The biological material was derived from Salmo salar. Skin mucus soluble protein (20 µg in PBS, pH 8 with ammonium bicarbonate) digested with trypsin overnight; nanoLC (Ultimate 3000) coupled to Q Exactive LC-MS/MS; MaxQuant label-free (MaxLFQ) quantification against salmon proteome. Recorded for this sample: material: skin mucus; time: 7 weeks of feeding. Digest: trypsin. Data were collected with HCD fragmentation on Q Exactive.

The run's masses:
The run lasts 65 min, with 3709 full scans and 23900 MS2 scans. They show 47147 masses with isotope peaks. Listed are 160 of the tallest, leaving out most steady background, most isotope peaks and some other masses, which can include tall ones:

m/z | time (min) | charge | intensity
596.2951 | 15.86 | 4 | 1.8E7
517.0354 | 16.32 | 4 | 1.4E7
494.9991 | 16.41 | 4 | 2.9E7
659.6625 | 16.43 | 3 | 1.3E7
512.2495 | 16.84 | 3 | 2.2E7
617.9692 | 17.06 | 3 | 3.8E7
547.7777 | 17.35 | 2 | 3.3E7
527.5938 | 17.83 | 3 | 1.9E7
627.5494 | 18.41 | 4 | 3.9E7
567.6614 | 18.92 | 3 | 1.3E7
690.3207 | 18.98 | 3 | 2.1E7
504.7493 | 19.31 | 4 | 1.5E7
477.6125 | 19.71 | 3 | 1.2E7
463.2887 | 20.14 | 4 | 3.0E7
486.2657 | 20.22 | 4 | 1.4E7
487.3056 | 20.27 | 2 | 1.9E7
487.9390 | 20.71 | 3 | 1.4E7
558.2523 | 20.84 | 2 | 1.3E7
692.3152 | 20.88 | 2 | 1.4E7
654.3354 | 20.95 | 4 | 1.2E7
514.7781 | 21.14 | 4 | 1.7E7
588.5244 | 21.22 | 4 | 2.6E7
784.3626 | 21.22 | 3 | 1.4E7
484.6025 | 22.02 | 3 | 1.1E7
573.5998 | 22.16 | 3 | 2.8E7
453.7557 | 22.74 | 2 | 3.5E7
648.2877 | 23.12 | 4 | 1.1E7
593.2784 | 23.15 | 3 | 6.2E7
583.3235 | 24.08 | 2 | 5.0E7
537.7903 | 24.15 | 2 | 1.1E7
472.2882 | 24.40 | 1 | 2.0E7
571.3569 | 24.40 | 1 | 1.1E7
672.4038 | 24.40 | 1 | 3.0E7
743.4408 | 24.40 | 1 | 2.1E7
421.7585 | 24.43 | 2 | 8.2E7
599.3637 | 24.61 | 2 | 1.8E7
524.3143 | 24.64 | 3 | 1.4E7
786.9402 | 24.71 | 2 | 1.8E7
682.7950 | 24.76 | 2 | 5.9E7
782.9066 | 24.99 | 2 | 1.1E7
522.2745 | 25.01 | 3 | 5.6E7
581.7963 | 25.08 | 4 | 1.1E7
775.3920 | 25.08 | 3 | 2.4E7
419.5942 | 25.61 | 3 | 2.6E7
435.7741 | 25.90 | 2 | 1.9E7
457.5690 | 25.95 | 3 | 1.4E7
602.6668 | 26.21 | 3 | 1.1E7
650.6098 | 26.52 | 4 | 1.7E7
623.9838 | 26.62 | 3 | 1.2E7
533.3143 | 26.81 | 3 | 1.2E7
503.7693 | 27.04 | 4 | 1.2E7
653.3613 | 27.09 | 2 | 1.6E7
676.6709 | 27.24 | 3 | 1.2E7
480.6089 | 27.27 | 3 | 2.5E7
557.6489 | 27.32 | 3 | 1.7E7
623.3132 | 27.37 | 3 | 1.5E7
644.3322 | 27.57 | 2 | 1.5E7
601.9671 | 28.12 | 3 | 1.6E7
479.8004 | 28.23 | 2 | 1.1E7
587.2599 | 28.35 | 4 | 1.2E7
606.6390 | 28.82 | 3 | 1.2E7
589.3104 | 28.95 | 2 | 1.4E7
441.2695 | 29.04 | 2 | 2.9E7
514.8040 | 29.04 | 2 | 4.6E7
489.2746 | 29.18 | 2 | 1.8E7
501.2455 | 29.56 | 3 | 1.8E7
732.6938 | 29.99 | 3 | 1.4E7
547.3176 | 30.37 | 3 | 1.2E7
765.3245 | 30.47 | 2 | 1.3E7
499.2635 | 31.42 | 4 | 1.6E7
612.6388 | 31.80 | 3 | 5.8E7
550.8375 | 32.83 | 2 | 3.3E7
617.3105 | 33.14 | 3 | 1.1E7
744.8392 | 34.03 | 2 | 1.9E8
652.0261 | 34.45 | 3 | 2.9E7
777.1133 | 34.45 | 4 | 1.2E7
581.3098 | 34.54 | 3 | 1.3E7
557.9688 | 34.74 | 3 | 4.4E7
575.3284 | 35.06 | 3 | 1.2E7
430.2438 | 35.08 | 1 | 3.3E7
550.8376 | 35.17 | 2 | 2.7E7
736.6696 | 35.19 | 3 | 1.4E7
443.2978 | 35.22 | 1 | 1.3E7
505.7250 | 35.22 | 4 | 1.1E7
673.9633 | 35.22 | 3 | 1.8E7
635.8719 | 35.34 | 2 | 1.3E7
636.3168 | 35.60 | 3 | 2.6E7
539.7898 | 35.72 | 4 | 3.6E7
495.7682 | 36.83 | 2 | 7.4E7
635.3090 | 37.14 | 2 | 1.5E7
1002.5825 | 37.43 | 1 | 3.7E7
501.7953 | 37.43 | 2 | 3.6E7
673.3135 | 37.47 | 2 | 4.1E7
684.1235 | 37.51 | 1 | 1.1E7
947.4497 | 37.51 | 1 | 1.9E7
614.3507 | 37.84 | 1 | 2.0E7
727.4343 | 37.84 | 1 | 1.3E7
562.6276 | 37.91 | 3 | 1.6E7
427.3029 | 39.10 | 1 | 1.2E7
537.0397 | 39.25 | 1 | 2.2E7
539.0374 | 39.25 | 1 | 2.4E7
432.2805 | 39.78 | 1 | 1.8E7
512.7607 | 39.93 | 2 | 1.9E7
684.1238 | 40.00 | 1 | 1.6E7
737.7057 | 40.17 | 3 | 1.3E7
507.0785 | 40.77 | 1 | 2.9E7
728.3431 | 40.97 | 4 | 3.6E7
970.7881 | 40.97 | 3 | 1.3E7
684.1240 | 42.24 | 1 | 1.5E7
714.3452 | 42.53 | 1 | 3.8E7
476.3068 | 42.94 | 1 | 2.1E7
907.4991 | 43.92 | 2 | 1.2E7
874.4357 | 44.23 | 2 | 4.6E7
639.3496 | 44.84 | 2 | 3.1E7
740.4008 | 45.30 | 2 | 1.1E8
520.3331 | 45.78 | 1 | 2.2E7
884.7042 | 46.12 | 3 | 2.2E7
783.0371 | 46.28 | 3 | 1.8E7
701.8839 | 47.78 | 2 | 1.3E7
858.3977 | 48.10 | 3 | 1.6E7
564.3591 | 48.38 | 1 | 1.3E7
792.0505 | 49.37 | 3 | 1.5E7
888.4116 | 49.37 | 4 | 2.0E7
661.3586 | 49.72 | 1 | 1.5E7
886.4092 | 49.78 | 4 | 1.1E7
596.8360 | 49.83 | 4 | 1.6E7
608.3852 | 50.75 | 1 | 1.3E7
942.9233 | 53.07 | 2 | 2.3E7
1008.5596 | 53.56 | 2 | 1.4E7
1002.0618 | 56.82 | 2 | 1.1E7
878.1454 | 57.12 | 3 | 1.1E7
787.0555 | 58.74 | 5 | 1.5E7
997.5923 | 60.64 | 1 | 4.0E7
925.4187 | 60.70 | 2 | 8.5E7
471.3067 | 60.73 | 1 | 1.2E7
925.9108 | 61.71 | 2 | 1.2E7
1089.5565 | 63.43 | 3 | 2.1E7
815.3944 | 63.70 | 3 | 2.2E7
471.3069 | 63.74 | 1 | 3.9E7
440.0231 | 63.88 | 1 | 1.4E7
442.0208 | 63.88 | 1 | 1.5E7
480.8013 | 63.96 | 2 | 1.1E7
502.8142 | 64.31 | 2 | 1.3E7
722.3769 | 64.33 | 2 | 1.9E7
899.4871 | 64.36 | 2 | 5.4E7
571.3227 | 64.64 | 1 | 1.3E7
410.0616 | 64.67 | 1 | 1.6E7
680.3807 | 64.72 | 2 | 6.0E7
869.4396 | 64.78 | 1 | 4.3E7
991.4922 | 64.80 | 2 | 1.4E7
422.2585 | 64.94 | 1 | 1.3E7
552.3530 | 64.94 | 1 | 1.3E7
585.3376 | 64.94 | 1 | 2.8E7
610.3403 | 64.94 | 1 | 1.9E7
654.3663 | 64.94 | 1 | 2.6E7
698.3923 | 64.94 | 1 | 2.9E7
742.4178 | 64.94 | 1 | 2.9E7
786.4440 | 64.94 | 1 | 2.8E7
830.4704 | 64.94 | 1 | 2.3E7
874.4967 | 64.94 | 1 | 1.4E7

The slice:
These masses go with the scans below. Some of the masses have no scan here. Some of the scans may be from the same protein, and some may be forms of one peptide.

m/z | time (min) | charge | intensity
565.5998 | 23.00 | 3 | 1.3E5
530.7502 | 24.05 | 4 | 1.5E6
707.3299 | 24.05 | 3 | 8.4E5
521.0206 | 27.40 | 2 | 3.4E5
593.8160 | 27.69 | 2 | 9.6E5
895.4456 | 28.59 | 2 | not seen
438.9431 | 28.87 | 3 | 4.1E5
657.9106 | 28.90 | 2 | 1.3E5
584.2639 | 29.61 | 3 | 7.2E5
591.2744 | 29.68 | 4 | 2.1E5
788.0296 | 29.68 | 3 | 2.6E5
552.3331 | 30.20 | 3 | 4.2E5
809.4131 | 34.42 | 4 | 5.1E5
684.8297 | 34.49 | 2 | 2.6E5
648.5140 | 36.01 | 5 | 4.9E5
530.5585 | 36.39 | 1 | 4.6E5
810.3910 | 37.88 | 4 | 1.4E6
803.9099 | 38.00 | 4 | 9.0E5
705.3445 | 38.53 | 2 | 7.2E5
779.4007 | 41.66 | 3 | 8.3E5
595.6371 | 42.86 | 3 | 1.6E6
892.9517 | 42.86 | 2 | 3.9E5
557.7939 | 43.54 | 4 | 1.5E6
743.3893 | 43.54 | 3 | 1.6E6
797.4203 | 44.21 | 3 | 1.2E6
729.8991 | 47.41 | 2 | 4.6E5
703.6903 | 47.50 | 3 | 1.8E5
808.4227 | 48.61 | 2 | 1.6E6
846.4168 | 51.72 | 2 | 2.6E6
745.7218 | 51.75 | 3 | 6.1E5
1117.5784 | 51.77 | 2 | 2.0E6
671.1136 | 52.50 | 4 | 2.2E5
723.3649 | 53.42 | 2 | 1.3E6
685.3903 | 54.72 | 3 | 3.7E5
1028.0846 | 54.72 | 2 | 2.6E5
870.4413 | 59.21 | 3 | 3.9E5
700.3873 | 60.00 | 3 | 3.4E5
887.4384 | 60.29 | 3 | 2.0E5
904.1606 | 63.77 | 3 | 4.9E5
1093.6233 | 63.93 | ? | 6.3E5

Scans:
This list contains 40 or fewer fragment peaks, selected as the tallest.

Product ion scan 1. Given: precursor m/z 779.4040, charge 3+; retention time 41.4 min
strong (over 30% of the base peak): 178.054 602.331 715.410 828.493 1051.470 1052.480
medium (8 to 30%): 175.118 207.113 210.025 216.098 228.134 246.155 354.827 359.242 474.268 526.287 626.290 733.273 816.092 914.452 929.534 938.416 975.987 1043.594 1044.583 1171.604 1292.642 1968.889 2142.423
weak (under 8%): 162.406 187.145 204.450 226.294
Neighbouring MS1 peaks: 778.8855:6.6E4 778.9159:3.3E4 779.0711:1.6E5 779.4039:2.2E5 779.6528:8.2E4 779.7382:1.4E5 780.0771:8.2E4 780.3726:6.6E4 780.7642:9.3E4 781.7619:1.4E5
Likeliest peptide: INSSSHPAQELGANTILQDIAR isolated at M+1 [98%]
Fragment matches: 175.118 is y1+, 216.098 is int NT, 228.134 is b2+, 246.155 is y2+, 359.242 is y3+, 474.268 is y4+, 602.331 is y5+, 626.290 is b6+, 715.410 is y6+, 828.493 is y7+, 929.534 is y8+, 1043.594 is y9+, 1051.470 is b10+, 1052.480 is b10+ 13C, 1292.642 is b13+

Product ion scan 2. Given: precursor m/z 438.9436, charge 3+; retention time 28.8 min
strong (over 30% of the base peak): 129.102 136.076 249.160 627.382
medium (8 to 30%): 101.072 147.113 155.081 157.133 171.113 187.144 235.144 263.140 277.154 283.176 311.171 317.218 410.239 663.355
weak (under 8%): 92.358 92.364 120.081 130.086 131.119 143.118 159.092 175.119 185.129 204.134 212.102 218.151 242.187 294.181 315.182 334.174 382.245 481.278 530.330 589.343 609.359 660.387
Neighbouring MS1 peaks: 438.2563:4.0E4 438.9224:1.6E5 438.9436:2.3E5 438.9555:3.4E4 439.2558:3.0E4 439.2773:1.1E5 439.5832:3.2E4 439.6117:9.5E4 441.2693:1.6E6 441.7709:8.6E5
Likeliest peptide: LYVALKPGGVVAK [90%]
Fragment matches: 129.102 is y1-H2O+, 130.086 is y1-NH3+, 136.076 is imm(Y), 147.113 is y1+, 212.102 is int PGG, 218.151 is y2+, 249.160 is a2+, 277.154 is b2+, 283.176 is int KPG, 311.171 is int PGGV, 317.218 is y3+, 334.174 is int YVA, 410.239 is int PGGVV, 481.278 is int PGGVVA, 530.330 is y6+, 627.382 is y7+

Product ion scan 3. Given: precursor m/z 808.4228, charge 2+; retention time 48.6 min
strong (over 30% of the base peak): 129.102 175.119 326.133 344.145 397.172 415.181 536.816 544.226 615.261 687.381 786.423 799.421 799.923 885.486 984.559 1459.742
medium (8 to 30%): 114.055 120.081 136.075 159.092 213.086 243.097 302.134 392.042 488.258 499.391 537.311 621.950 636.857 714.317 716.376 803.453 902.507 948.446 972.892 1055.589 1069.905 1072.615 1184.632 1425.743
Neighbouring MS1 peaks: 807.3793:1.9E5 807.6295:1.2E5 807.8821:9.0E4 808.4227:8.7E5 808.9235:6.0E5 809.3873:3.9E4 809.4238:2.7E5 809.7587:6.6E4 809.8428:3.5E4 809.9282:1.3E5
Likeliest peptide: (+42.01)-AETAEAVVANLSSRR [99%]
Fragment matches: 114.055 is b1+, 175.119 is y1+, 243.097 is b2+, 302.134 is int ETA, 326.133 is b3-H2O+, 344.145 is b3+, 397.172 is b4-H2O+, 415.181 is b4+, 488.258 is y4-NH3+, 536.816 is y10++, 544.226 is b5+, 615.261 is b6+, 636.857 is y12++, 687.381 is y13++, 714.317 is b7+, 786.423 is y7-NH3+, 799.421 is parent-H2O++, 799.923 is parent-NH3++, 803.453 is y7+, 885.486 is y8-NH3+, 902.507 is y8+, 984.559 is y9-NH3+, 1055.589 is y10-NH3+, 1072.615 is y10+, 1184.632 is y11-NH3+

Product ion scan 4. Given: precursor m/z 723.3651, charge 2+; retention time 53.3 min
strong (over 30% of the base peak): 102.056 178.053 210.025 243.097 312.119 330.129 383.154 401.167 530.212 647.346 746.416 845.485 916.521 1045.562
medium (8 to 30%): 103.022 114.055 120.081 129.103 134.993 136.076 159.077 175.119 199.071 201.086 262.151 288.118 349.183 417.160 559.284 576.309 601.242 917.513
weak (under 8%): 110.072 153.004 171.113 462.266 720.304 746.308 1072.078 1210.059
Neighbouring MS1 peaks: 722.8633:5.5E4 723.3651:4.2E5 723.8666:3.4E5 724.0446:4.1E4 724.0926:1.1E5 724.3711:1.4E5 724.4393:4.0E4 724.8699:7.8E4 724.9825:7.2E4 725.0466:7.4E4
Likeliest peptide: (+42.01)-AESAEAVVANLSSR [99%]
Fragment matches: 102.056 is imm(E), 114.055 is b1+, 159.077 is int SA, 171.113 is int AV, 175.119 is y1+, 201.086 is int AE, 243.097 is b2+, 262.151 is y2+, 288.118 is int ESA, 312.119 is b3-H2O+, 330.129 is b3+, 349.183 is y3+, 383.154 is b4-H2O+, 401.167 is b4+, 417.160 is int ESAE, 462.266 is y4+, 530.212 is b5+, 559.284 is y5-NH3+, 576.309 is y5+, 601.242 is b6+, 647.346 is y6+, 746.416 is y7+, 845.485 is y8+, 916.521 is y9+, 1045.562 is y10+

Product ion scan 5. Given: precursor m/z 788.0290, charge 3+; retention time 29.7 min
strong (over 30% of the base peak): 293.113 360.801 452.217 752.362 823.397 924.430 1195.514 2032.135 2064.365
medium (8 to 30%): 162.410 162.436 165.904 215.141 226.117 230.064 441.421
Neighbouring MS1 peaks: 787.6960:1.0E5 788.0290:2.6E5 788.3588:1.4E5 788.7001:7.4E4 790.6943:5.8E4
Likeliest peptide: KMIHDEDYYEITAAQTSMSK isolated at M+1 [90%]
Fragment matches: 215.141 is int IT, 293.113 is int YE, 452.217 is y4+, 752.362 is y7+, 823.397 is y8+, 1195.514 is b9+

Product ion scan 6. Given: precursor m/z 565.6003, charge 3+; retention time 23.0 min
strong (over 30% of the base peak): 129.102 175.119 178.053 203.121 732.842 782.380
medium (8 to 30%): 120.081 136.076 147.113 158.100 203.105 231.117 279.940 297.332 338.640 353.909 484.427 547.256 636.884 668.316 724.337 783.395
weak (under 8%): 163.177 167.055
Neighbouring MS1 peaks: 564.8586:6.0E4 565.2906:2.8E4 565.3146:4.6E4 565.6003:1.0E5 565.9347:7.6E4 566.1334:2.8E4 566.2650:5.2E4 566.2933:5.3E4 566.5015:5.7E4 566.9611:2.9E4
Likeliest peptide: MVELERDNTAMTER [90%]
Fragment matches: 175.119 is y1+, 203.105 is y3++, 203.121 is a2+, 231.117 is b2+, 547.256 is y9++, 668.316 is y11++, 724.337 is y12-NH3++, 732.842 is y12++, 782.380 is y13++

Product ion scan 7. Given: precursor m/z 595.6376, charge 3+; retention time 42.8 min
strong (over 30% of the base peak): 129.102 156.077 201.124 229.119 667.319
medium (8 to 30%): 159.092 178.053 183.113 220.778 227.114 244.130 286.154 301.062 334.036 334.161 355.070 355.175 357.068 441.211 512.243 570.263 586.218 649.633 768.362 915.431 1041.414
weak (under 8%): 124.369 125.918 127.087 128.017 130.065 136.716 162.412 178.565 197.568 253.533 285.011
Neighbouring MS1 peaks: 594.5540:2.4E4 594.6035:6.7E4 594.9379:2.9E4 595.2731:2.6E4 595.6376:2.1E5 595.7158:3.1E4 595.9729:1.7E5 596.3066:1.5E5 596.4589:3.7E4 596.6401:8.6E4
Likeliest peptide: VEVWDKLFTPSQQAH [99%]
Fragment matches: 156.077 is y1+, 159.092 is imm(W), 201.124 is a2+, 227.114 is y2+, 229.119 is b2+, 244.130 is int DK, 286.154 is int VW, 334.161 is y6++, 355.175 is y3+, 441.211 is int PSQQ, 512.243 is int PSQQA, 570.263 is y5+, 667.319 is y6+, 768.362 is y7+, 915.431 is y8+

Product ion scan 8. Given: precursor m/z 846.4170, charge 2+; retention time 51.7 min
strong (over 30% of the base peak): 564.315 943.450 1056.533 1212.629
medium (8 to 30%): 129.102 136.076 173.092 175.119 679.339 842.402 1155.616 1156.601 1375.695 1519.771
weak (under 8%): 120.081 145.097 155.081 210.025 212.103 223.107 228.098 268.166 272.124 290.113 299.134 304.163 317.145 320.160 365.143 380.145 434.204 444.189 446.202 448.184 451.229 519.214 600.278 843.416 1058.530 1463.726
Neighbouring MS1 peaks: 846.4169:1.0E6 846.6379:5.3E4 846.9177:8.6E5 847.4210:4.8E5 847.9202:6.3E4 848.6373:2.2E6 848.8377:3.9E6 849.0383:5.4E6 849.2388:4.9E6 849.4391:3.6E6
Likeliest peptide: ATGSYGVLTYDLFER [99%]
Fragment matches: 120.081 is imm(F), 136.076 is imm(Y), 145.097 is a2+, 155.081 is b2-H2O+, 173.092 is b2+, 175.119 is y1+, 212.103 is b3-H2O+, 299.134 is b4-H2O+, 304.163 is y2+, 317.145 is b4+, 320.160 is int YGV, 365.143 is int GSYG, 380.145 is int TYD, 434.204 is y3-NH3+, 451.229 is y3+, 519.214 is b6-H2O+, 564.315 is y4+, 679.339 is y5+, 842.402 is y6+, 943.450 is y7+, 1056.533 is y8+, 1212.629 is y10+, 1375.695 is y11+

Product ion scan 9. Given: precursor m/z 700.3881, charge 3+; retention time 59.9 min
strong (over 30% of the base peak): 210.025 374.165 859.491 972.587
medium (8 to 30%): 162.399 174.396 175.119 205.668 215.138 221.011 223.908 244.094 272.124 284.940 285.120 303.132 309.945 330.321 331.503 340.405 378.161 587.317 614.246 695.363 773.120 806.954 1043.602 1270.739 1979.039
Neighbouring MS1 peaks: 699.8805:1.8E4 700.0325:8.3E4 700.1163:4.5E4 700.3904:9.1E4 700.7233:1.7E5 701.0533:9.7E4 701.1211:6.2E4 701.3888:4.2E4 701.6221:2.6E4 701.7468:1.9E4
Likeliest peptide: SSQAIVDGALNALQTLVKDR [90%]
Fragment matches: 175.119 is y1+, 215.138 is int TL, 244.094 is int DGA, 272.124 is int VDG, 285.120 is b3-H2O+, 303.132 is b3+, 374.165 is b4+, 806.954 is y15++, 859.491 is y7+, 972.587 is y8+, 1043.602 is y9+, 1270.739 is y11+

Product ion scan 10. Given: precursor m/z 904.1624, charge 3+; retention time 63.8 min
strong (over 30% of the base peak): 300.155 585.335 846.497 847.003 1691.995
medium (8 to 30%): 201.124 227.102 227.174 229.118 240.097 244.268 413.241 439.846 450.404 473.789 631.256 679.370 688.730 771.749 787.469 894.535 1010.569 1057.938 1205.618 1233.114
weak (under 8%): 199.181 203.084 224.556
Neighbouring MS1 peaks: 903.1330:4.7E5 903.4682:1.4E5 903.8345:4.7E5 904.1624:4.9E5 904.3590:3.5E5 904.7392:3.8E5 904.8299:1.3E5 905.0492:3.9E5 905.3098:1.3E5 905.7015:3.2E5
Likeliest peptide: ALDLFSDNAAPPELLEILNADVLKK isolated at M+1 [60%]; alternatively something else [40%]
Fragment matches: 300.155 is b3+, 413.241 is b4+, 679.370 is int PPELLE, 787.469 is y7+, 846.497 is y15++, 847.003 is y15++ 13C, 1691.995 is y15+

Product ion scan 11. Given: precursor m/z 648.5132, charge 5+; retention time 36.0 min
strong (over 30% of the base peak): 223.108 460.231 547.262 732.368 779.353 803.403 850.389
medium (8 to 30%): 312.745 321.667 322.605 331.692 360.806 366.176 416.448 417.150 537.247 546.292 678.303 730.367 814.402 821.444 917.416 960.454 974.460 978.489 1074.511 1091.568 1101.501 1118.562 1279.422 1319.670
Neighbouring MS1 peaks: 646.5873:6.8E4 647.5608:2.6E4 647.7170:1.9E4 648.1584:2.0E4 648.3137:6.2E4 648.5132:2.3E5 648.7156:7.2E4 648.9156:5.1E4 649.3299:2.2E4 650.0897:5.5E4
Likeliest peptide: GFIREEANGSGISYEGNHLDIKATMSPMGR isolated at M+1 [85%]; alternatively something else [15%]
Fragment matches: 366.176 is int HLD, 460.231 is y4+, 546.292 is y10++, 547.262 is y5+, 678.303 is y6+, 732.368 is b6+, 779.353 is y7+, 803.403 is b7+, 814.402 is y15++, 850.389 is y8+, 960.454 is y17++, 974.460 is b9+, 978.489 is y9+, 1091.568 is y10+, 1101.501 is b11-NH3+, 1319.670 is y12+

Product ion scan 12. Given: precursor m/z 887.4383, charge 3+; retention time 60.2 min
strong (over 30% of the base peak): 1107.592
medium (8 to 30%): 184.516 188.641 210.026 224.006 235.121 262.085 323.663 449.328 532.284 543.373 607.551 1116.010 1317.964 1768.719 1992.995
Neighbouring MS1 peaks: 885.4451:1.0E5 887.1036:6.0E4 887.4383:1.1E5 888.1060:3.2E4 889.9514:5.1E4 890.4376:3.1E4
Likeliest peptide: TC(+57.02)DDYQLC(+57.02)VIAVLPHILDTGAAGR isolated at M+2 [60%]; alternatively something else [40%]
Fragment matches: 262.085 is b2+, 532.284 is y6+, 1107.592 is y11+

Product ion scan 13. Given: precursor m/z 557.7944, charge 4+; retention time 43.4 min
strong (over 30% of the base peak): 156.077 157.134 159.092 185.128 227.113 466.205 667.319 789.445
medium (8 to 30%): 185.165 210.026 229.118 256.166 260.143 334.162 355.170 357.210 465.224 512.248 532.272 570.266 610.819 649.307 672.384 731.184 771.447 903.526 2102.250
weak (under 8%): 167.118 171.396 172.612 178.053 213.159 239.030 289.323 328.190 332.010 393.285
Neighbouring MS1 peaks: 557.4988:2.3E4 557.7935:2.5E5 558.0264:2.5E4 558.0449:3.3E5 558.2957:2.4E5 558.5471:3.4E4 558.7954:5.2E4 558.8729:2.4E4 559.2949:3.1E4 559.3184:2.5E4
Against scan 7, the neutral mass is about 443.26 Da heavier. The peaks in common include that scan's y1+, y2+, y3+, y5+, y6+ and y6++. Moved by the same mass: that scan's b2+ to 672.384 (b6+ here).
Likeliest peptide: AIMKVEVWDKLFTPSQQAH [90%]
Fragment matches: 156.077 is y1+, 157.134 is a2+, 159.092 is imm(W), 167.118 is b2-H2O+, 185.128 is b2+, 227.113 is y2+, 229.118 is int VE, 260.143 is int MK, 328.190 is int VEV, 334.162 is y6++, 355.170 is y3+, 465.224 is y4-H2O+, 466.205 is y4-NH3+, 512.248 is int PSQQA, 570.266 is y5+, 649.307 is y6-H2O+, 667.319 is y6+, 672.384 is b6+, 771.447 is b7+

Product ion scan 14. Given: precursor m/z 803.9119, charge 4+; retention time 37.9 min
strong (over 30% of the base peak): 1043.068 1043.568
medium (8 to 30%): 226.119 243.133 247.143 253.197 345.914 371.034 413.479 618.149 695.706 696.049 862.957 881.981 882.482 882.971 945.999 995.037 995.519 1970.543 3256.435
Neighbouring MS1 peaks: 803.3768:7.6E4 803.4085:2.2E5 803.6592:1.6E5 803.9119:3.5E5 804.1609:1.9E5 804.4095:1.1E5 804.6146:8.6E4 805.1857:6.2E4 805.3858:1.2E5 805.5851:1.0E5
Likeliest peptide: VFLESGDTYNPPQPTVRPLKTEVC(+57.02)TFSK isolated at M+2 [60%]; alternatively something else [40%]
Fragment matches: 247.143 is b2+, 695.706 is y18+++, 881.981 is y15++, 882.482 is y15++ 13C, 945.999 is y16++, 1043.068 is y18++, 1043.568 is y18++ 13C

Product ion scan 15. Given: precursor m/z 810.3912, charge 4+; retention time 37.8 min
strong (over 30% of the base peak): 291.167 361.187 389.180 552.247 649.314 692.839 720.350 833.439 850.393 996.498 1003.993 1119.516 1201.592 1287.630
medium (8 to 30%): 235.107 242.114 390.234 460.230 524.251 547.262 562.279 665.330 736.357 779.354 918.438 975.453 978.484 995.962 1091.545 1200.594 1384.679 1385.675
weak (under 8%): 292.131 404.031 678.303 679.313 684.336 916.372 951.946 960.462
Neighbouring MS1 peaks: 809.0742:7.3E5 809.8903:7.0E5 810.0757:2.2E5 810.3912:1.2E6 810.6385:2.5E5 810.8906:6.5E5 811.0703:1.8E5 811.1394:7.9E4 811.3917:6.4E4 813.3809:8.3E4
Likeliest peptide: GFIREEAN(+0.98)GSGISYEGNHLDIKATMSPMGR [85%]; alternatively something else [15%]
Fragment matches: 460.230 is y4+, 547.262 is y5+, 678.303 is y6+, 720.350 is y13-NH3++, 779.354 is y7+, 850.393 is y8+, 918.438 is b8+, 951.946 is y17-NH3++, 960.462 is y17++, 975.453 is b9+, 978.484 is y9+, 1003.993 is y18++, 1119.516 is b11+

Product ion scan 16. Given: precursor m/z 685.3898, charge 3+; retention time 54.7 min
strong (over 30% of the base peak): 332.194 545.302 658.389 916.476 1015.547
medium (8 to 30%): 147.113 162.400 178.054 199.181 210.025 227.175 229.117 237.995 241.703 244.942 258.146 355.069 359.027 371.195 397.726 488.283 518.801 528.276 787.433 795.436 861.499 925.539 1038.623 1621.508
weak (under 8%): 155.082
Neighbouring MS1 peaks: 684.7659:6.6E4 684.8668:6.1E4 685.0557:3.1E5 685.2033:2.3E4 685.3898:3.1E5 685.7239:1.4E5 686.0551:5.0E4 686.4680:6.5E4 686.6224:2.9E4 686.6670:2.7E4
Likeliest peptide: ILLEQQSLLVEELGGVGQK isolated at M+1 [99%]
Fragment matches: 147.113 is y1+, 199.181 is a2+, 227.175 is b2+, 229.117 is int VE, 258.146 is y2-NH3+, 332.194 is y3+, 371.195 is int LEQ, 488.283 is y5+, 528.276 is y6-NH3+, 545.302 is y6+, 658.389 is y7+, 787.433 is y8+, 916.476 is y9+, 925.539 is b8+, 1015.547 is y10+, 1038.623 is b9+

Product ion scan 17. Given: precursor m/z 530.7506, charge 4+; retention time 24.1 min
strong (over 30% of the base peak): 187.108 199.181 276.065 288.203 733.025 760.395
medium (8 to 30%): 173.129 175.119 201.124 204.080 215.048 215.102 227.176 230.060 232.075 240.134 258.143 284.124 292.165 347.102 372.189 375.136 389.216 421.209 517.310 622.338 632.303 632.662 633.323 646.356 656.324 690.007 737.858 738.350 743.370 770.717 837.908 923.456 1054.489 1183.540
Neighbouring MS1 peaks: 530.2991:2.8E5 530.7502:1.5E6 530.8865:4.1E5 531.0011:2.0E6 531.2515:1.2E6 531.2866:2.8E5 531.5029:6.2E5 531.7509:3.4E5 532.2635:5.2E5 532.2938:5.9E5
Likeliest peptide: AC(+57.02)DVSLYKEMYNEKNQK [99%]
Fragment matches: 204.080 is a2+, 232.075 is b2+, 258.143 is y2-NH3+, 347.102 is b3+, 372.189 is y3-NH3+, 375.136 is int C(+57.02)DV, 389.216 is y3+, 421.209 is int YKE, 517.310 is y4+, 646.356 is y5+, 656.324 is y10++, 737.858 is y11++, 743.370 is y6-NH3+, 760.395 is y6+, 837.908 is y13++, 923.456 is y7+, 1054.489 is y8+, 1183.540 is y9+

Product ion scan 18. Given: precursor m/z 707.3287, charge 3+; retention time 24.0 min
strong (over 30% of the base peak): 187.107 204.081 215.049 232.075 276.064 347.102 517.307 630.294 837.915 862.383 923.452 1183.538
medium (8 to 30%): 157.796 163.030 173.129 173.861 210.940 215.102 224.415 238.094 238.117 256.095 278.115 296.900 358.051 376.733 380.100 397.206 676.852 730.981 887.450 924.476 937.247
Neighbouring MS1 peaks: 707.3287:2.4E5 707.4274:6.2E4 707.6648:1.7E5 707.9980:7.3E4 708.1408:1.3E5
Same neutral mass as scan 17, at another charge and at about the same time. The peaks in common include scan 17's b2+, b3+, y4+, y7+, y9+ and y13++.
Likeliest peptide: AC(+57.02)DVSLYKEMYNEKNQK [90%]
Fragment matches: 204.081 is a2+, 232.075 is b2+, 347.102 is b3+, 517.307 is y4+, 837.915 is y13++, 887.450 is y14++, 923.452 is y7+, 1183.538 is y9+

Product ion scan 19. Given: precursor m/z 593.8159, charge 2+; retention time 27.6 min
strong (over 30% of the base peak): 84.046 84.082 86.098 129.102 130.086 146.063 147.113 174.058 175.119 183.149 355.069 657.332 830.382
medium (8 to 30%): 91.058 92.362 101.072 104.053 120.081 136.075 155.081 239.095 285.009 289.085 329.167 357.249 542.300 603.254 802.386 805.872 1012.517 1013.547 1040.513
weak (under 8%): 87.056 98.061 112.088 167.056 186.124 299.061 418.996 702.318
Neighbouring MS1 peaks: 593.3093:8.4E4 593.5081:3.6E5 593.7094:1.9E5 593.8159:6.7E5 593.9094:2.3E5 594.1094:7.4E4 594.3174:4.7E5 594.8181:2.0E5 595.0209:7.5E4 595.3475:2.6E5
Likeliest peptide: unknown

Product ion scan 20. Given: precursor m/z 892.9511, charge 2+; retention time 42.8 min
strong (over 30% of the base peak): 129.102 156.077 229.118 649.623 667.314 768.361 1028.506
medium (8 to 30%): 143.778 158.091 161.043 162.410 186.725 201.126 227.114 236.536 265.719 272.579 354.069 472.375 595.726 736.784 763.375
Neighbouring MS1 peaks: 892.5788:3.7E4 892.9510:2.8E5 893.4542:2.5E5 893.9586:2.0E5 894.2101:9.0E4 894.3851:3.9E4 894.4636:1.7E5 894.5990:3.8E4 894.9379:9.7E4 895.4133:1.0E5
The same neutral mass as scan 7, at another charge and at about the same time. The peaks in common include scan 7's b2+, y1+, y2+, y6+ and y7+.
Likeliest peptide: VEVWDKLFTPSQQAH [90%]
Fragment matches: 156.077 is y1+, 201.126 is a2+, 227.114 is y2+, 229.118 is b2+, 667.314 is y6+, 768.361 is y7+, 1028.506 is y9+

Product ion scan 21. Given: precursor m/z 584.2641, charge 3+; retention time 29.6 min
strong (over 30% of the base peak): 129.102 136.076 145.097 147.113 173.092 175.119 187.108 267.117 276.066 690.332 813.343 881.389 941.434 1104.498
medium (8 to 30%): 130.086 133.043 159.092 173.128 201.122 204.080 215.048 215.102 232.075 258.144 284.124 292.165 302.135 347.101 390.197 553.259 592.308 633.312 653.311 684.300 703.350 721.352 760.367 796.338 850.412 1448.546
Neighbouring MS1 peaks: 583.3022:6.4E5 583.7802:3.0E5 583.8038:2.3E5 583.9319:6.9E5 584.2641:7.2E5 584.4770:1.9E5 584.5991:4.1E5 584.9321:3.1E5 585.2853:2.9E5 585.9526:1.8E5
Likeliest peptide: AC(+57.02)DVSLYKEMYNEK isolated at M+1 [99%]
Fragment matches: 129.102 is y1-H2O+, 130.086 is y1-NH3+, 133.043 is imm(C(cam)), 136.076 is imm(Y), 147.113 is y1+, 204.080 is a2+, 232.075 is b2+, 258.144 is y2-H2O+, 284.124 is int DVS-H2O, 302.135 is int DVS, 347.101 is b3+, 390.197 is y3+, 553.259 is y4+, 684.300 is y5+, 813.343 is y6+, 941.434 is y7+, 1104.498 is y8+

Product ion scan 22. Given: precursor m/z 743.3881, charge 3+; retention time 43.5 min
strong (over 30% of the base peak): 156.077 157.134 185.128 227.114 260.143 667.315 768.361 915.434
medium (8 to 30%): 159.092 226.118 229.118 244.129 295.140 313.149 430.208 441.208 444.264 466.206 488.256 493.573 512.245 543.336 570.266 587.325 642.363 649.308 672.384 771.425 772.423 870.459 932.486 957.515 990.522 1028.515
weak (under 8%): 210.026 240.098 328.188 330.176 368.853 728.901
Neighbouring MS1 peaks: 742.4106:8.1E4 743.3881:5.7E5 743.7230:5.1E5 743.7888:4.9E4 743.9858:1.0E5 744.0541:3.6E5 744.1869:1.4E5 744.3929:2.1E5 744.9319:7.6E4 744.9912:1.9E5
Same neutral mass as scan 13, at another charge and at about the same time. Shared peaks include that scan's b2+, b6+, y1+, y2+, y5+ and y6+.
Likeliest peptide: AIMKVEVWDKLFTPSQQAH [99%]
Fragment matches: 156.077 is y1+, 157.134 is a2+, 159.092 is imm(W), 185.128 is b2+, 227.114 is y2+, 229.118 is int VE, 244.129 is int DK, 260.143 is int MK, 295.140 is int PSQ-H2O, 313.149 is int PSQ, 328.188 is int VEV, 430.208 is int WDK, 441.208 is int PSQQ, 444.264 is b4+, 466.206 is y4-NH3+, 488.256 is int MKVE, 512.245 is int PSQQA, 543.336 is b5+, 570.266 is y5+, 649.308 is y6-H2O+, 667.315 is y6+, 672.384 is b6+, 768.361 is y7+, 772.423 is b13-H2O++, 915.434 is y8+, 957.515 is b8+, 1028.515 is y9+

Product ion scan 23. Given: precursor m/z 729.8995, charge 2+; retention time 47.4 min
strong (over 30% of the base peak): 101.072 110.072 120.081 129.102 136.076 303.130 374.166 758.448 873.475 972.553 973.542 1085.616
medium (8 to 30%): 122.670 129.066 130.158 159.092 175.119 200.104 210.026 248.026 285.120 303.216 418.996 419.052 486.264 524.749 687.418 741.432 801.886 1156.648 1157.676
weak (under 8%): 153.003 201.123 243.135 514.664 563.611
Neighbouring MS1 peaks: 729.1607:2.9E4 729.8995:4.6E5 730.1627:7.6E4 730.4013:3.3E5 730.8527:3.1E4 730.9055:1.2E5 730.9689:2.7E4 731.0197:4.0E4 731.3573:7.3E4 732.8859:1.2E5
Likeliest peptide: SSQAIVDAALNTLR [99%]
Fragment matches: 101.072 is imm(Q), 175.119 is y1+, 200.104 is int QA, 285.120 is b3-H2O+, 303.130 is b3+, 374.166 is b4+, 486.264 is y4-NH3+, 687.418 is y6+, 741.432 is y7-NH3+, 758.448 is y7+, 873.475 is y8+, 972.553 is y9+, 1085.616 is y10+, 1156.648 is y11+

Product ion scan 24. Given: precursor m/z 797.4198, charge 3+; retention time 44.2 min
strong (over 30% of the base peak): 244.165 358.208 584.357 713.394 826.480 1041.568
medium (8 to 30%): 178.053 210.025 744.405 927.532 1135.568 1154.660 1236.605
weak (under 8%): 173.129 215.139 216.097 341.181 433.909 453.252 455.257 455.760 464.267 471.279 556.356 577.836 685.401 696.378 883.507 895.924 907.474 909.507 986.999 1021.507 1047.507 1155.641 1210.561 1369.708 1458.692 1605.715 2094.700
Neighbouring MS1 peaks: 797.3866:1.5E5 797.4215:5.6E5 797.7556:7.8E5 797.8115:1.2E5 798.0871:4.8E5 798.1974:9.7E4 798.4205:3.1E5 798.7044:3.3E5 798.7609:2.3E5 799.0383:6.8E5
Likeliest peptide: RNVTIEITNLTNNYC(+57.02)LINPK [99%]
Fragment matches: 215.139 is int TI, 216.097 is int TN, 244.165 is y2+, 341.181 is y3-NH3+, 358.208 is y3+, 453.252 is b4-H2O+, 455.257 is b8-H2O++, 455.760 is b8-NH3++, 464.267 is b8++, 556.356 is a5+, 577.836 is b10++, 584.357 is b5+, 685.401 is a6+, 696.378 is b6-NH3+, 713.394 is b6+, 744.405 is y6+, 826.480 is b7+, 907.474 is y7+, 909.507 is b8-H2O+, 927.532 is b8+, 1021.507 is y8+, 1041.568 is b9+, 1135.568 is y9+, 1154.660 is b10+, 1236.605 is y10+

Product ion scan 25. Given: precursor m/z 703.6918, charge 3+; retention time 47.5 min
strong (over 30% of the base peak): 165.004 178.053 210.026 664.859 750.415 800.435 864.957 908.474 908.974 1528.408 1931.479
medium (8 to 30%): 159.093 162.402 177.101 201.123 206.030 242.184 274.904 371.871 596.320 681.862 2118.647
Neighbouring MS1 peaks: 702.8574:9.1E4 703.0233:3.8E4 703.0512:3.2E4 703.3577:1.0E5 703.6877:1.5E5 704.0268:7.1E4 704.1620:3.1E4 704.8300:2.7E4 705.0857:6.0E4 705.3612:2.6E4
Likeliest peptide: GSFSETGIHEFLRDLSVGR isolated at M+2 [90%]
Fragment matches: 664.859 is y11++, 800.435 is y14++, 864.957 is y15++, 908.474 is y16++, 908.974 is y16++ 13C

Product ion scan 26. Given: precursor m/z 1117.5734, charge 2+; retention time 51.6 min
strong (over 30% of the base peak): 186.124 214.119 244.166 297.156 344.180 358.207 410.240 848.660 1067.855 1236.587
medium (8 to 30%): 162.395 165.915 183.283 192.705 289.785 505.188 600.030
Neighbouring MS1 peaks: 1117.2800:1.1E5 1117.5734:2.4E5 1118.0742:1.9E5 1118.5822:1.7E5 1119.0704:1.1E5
Relative to scan 24, the neutral mass is about 156.11 Da lighter. The peaks in common include that scan's y2+, y3+ and y10+.
Likeliest peptide: NVTIEITNLTNNYC(+57.02)LINPK [60%]; alternatively something else [40%]
Fragment matches: 186.124 is a2+, 214.119 is b2+, 244.166 is y2+, 297.156 is b3-H2O+, 344.180 is int TIE, 358.207 is y3+, 410.240 is b4-H2O+, 1236.587 is y10+

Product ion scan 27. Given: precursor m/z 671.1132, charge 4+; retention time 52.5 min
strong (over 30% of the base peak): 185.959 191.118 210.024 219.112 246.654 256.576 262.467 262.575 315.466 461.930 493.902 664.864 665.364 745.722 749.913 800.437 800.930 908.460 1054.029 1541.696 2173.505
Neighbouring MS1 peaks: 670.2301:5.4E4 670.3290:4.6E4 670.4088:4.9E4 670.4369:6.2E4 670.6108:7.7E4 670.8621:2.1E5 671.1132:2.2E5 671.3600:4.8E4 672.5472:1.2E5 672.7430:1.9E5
Likeliest peptide: FALLKGSFSETGIHEFLRDLSVGR isolated at M+2 [90%]
Fragment matches: 191.118 is a2+, 219.112 is b2+, 664.864 is y11++, 665.364 is y11++ 13C, 745.722 is y20+++, 749.913 is y13++, 800.437 is y14++, 908.460 is y16++, 1054.029 is y19++

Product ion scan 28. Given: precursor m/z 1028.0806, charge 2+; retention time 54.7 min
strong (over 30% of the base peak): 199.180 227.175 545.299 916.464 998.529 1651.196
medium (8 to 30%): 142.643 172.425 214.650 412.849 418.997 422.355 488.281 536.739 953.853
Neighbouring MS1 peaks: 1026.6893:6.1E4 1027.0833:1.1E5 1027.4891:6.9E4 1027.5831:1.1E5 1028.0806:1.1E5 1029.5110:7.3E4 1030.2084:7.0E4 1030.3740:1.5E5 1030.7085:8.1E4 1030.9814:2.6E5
Likeliest peptide: ILLEQQSLLVEELGGVGQK isolated at M+2 [60%]; alternatively something else [40%]
Fragment matches: 199.180 is a2+, 227.175 is b2+, 488.281 is y5+, 545.299 is y6+, 916.464 is y9+, 998.529 is y10-NH3+

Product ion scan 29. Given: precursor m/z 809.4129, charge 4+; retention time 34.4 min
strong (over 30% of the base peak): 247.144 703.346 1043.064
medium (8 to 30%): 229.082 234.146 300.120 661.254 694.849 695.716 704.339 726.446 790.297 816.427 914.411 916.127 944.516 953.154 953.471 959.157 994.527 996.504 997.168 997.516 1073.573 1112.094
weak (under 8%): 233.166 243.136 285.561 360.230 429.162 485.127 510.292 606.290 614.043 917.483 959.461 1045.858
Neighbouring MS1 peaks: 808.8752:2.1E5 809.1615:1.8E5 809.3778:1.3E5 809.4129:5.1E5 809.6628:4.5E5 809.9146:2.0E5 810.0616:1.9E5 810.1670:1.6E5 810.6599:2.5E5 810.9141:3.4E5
Likeliest peptide: VFLESGDTYHPPQPTVRPLKTEVC(+57.02)TFSK isolated at M+1 [60%]; alternatively something else [40%]
Fragment matches: 234.146 is y2+, 247.144 is b2+, 360.230 is b3+, 695.716 is y18+++, 994.527 is y17++, 996.504 is y26+++, 1043.064 is y18++

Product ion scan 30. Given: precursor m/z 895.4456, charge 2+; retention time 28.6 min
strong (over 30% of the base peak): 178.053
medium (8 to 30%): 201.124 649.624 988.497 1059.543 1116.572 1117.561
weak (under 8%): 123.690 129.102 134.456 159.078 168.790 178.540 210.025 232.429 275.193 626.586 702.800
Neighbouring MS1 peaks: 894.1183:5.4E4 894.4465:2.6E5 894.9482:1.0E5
Likeliest peptide: SLAGSAAN(+0.98)GAGDQGELITR isolated at M+1 [35%]; alternatively SLAGSAANGAGDQGELITR isolated at M+2 [25%]; alternatively something else [40%]
Deamidation and a 13C precursor both add about 1 Da.
Fragment matches (top candidate): 201.124 is b2+, 988.497 is y9+, 1059.543 is y10+, 1116.572 is y11+

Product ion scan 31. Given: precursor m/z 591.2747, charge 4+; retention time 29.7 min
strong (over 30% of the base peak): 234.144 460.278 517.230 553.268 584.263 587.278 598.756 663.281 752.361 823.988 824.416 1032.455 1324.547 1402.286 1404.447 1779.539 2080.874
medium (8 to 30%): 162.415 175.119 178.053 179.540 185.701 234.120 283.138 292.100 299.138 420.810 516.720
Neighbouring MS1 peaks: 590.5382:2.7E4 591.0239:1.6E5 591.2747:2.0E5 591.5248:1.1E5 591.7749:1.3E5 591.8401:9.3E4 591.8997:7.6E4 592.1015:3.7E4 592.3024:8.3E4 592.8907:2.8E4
Likeliest peptide: KMIHDEDYYEITAAQTSMSK isolated at M+1 [90%]
Fragment matches: 234.144 is y2+, 516.720 is b8++, 553.268 is y5+, 752.361 is y7+, 1032.455 is b8+, 1324.547 is b10+

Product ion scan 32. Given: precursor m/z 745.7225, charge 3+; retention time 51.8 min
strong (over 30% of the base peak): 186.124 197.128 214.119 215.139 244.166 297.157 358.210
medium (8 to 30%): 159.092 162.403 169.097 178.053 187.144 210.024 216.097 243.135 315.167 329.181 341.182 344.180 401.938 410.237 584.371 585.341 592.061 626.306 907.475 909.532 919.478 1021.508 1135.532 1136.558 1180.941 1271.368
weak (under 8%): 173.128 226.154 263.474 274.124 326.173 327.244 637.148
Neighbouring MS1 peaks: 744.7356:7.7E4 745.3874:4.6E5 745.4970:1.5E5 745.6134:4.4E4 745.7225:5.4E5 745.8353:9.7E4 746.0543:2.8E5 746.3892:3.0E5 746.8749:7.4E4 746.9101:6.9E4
Likeliest peptide: NVTIEITNLTNNYC(+57.02)LINPK isolated at M+1 [85%]; alternatively something else [15%]
Fragment matches: 186.124 is a2+, 187.144 is int TI-CO, 197.128 is int TI-H2O, 214.119 is b2+, 215.139 is int TI, 216.097 is int TN, 226.154 is y2-H2O+, 243.135 is int IE, 244.166 is y2+, 274.124 is int C(+57.02)L, 297.157 is b3-H2O+, 315.167 is b3+, 326.173 is int TIE-H2O, 329.181 is int ITN, 341.182 is y3-NH3+, 344.180 is int TIE, 358.210 is y3+, 410.237 is b4-H2O+, 584.371 is y5+, 907.475 is y7+, 1021.508 is y8+

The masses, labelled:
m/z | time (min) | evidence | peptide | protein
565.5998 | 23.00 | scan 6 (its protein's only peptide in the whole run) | MVELERDNTAMTER | Cingulin-like protein 1 isoform X1 (A0A1S3LUA4) (rests on one peptide)
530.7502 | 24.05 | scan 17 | AC(+57.02)DVSLYKEMYNEKNQK | Cytolysin RTX-A-like (A0A1S3S5L1)
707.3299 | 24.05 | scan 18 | AC(+57.02)DVSLYKEMYNEKNQK | Cytolysin RTX-A-like (A0A1S3S5L1)
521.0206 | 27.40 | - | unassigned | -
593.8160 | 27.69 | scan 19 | unassigned | -
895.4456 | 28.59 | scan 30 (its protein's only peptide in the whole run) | SLAGSAAN(+0.98)GAGDQGELITR isolated at M+1 (only a guess) | Uncharacterized protein isoform X2 (A0ABM3DTE9), if the peptide is right (rests on one peptide)
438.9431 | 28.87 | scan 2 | LYVALKPGGVVAK | Apoptosis-associated speck-like protein containing a CARD (A0AA97BBH7)
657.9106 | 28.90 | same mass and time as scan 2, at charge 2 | LYVALKPGGVVAK | Apoptosis-associated speck-like protein containing a CARD (A0AA97BBH7)
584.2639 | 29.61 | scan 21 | AC(+57.02)DVSLYKEMYNEK isolated at M+1 | Cytolysin RTX-A-like (A0A1S3S5L1)
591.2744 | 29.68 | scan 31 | KMIHDEDYYEITAAQTSMSK isolated at M+1 | Apoptosis-associated speck-like protein containing a CARD (A0AA97BBH7)
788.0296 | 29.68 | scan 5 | KMIHDEDYYEITAAQTSMSK isolated at M+1 | Apoptosis-associated speck-like protein containing a CARD (A0AA97BBH7)
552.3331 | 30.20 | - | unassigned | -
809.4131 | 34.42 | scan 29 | VFLESGDTYHPPQPTVRPLKTEVC(+57.02)TFSK isolated at M+1 (uncertain) | Cytolysin RTX-A-like (A0A1S3S5L1), if the peptide is right
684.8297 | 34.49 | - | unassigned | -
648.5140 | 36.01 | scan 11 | GFIREEANGSGISYEGNHLDIKATMSPMGR isolated at M+1 | Cytolysin RTX-A-like (A0A1S3S5L1)
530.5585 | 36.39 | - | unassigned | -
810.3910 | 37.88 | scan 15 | GFIREEAN(+0.98)GSGISYEGNHLDIKATMSPMGR | Cytolysin RTX-A-like (A0A1S3S5L1)
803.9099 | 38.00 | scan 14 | VFLESGDTYNPPQPTVRPLKTEVC(+57.02)TFSK isolated at M+2 (uncertain) | a variant or close relative of Cytolysin RTX-A-like (A0A1S3S5L1), if the peptide is right
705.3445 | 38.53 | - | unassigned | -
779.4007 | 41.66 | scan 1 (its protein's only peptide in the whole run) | INSSSHPAQELGANTILQDIAR isolated at M+1 | Uncharacterized protein isoform X2 (A0ABM3DTE9) (rests on one peptide)
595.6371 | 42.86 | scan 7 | VEVWDKLFTPSQQAH | Cytolysin RTX-A-like (A0A1S3S5L1)
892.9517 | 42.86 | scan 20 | VEVWDKLFTPSQQAH | Cytolysin RTX-A-like (A0A1S3S5L1)
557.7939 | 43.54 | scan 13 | AIMKVEVWDKLFTPSQQAH | Cytolysin RTX-A-like (A0A1S3S5L1)
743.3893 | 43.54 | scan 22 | AIMKVEVWDKLFTPSQQAH | Cytolysin RTX-A-like (A0A1S3S5L1)
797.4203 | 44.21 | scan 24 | RNVTIEITNLTNNYC(+57.02)LINPK | Cytolysin RTX-A-like (A0A1S3S5L1)
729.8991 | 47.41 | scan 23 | SSQAIVDAALNTLR | a variant or close relative of PDIA6
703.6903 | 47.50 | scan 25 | GSFSETGIHEFLRDLSVGR isolated at M+2 | PDIA6
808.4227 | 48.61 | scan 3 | (+42.01)-AETAEAVVANLSSRR | a variant or close relative of Cytolysin RTX-A-like (A0A1S3S5L1)
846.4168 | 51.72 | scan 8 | ATGSYGVLTYDLFER | Cytolysin RTX-A-like (A0A1S3S5L1)
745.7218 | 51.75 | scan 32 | NVTIEITNLTNNYC(+57.02)LINPK isolated at M+1 | Cytolysin RTX-A-like (A0A1S3S5L1)
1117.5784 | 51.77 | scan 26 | NVTIEITNLTNNYC(+57.02)LINPK (uncertain) | Cytolysin RTX-A-like (A0A1S3S5L1), if the peptide is right
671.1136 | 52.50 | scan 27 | FALLKGSFSETGIHEFLRDLSVGR isolated at M+2 | PDIA6
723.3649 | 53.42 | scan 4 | (+42.01)-AESAEAVVANLSSR | Cytolysin RTX-A-like (A0A1S3S5L1)
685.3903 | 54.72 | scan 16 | ILLEQQSLLVEELGGVGQK isolated at M+1 | Apoptosis-associated speck-like protein containing a CARD (A0AA97BBH7)
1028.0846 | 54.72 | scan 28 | ILLEQQSLLVEELGGVGQK isolated at M+2 (uncertain) | Apoptosis-associated speck-like protein containing a CARD (A0AA97BBH7), if the peptide is right
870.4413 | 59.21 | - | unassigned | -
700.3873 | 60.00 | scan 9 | SSQAIVDGALNALQTLVKDR | PDIA6
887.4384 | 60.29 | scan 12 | TC(+57.02)DDYQLC(+57.02)VIAVLPHILDTGAAGR isolated at M+2 (uncertain) | PDIA6, if the peptide is right
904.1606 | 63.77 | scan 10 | ALDLFSDNAAPPELLEILNADVLKK isolated at M+1 (uncertain) | PDIA6, if the peptide is right
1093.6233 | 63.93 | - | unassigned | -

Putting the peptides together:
- Scans 2, 5, 16 and 31: 3 peptides of Apoptosis-associated speck-like protein containing a CARD (A0AA97BBH7). These scans cover residues 59-78, 82-94 and 100-118 of its 118 residues. Scan 28 may belong here too.
- Scans 3, 4, 7, 8, 11, 13, 15, 17, 18, 20, 21, 22, 24 and 32: 10 peptides of Cytolysin RTX-A-like (LOC106607311, A0A1S3S5L1) or of its close relatives. Scans 14, 26 and 29 may belong here too.
- Scans 9, 23, 25 and 27: 4 peptides of Protein disulfide-isomerase A6 (PDIA6, B5X291) or of its close relatives. Scans 10 and 12 may belong here too.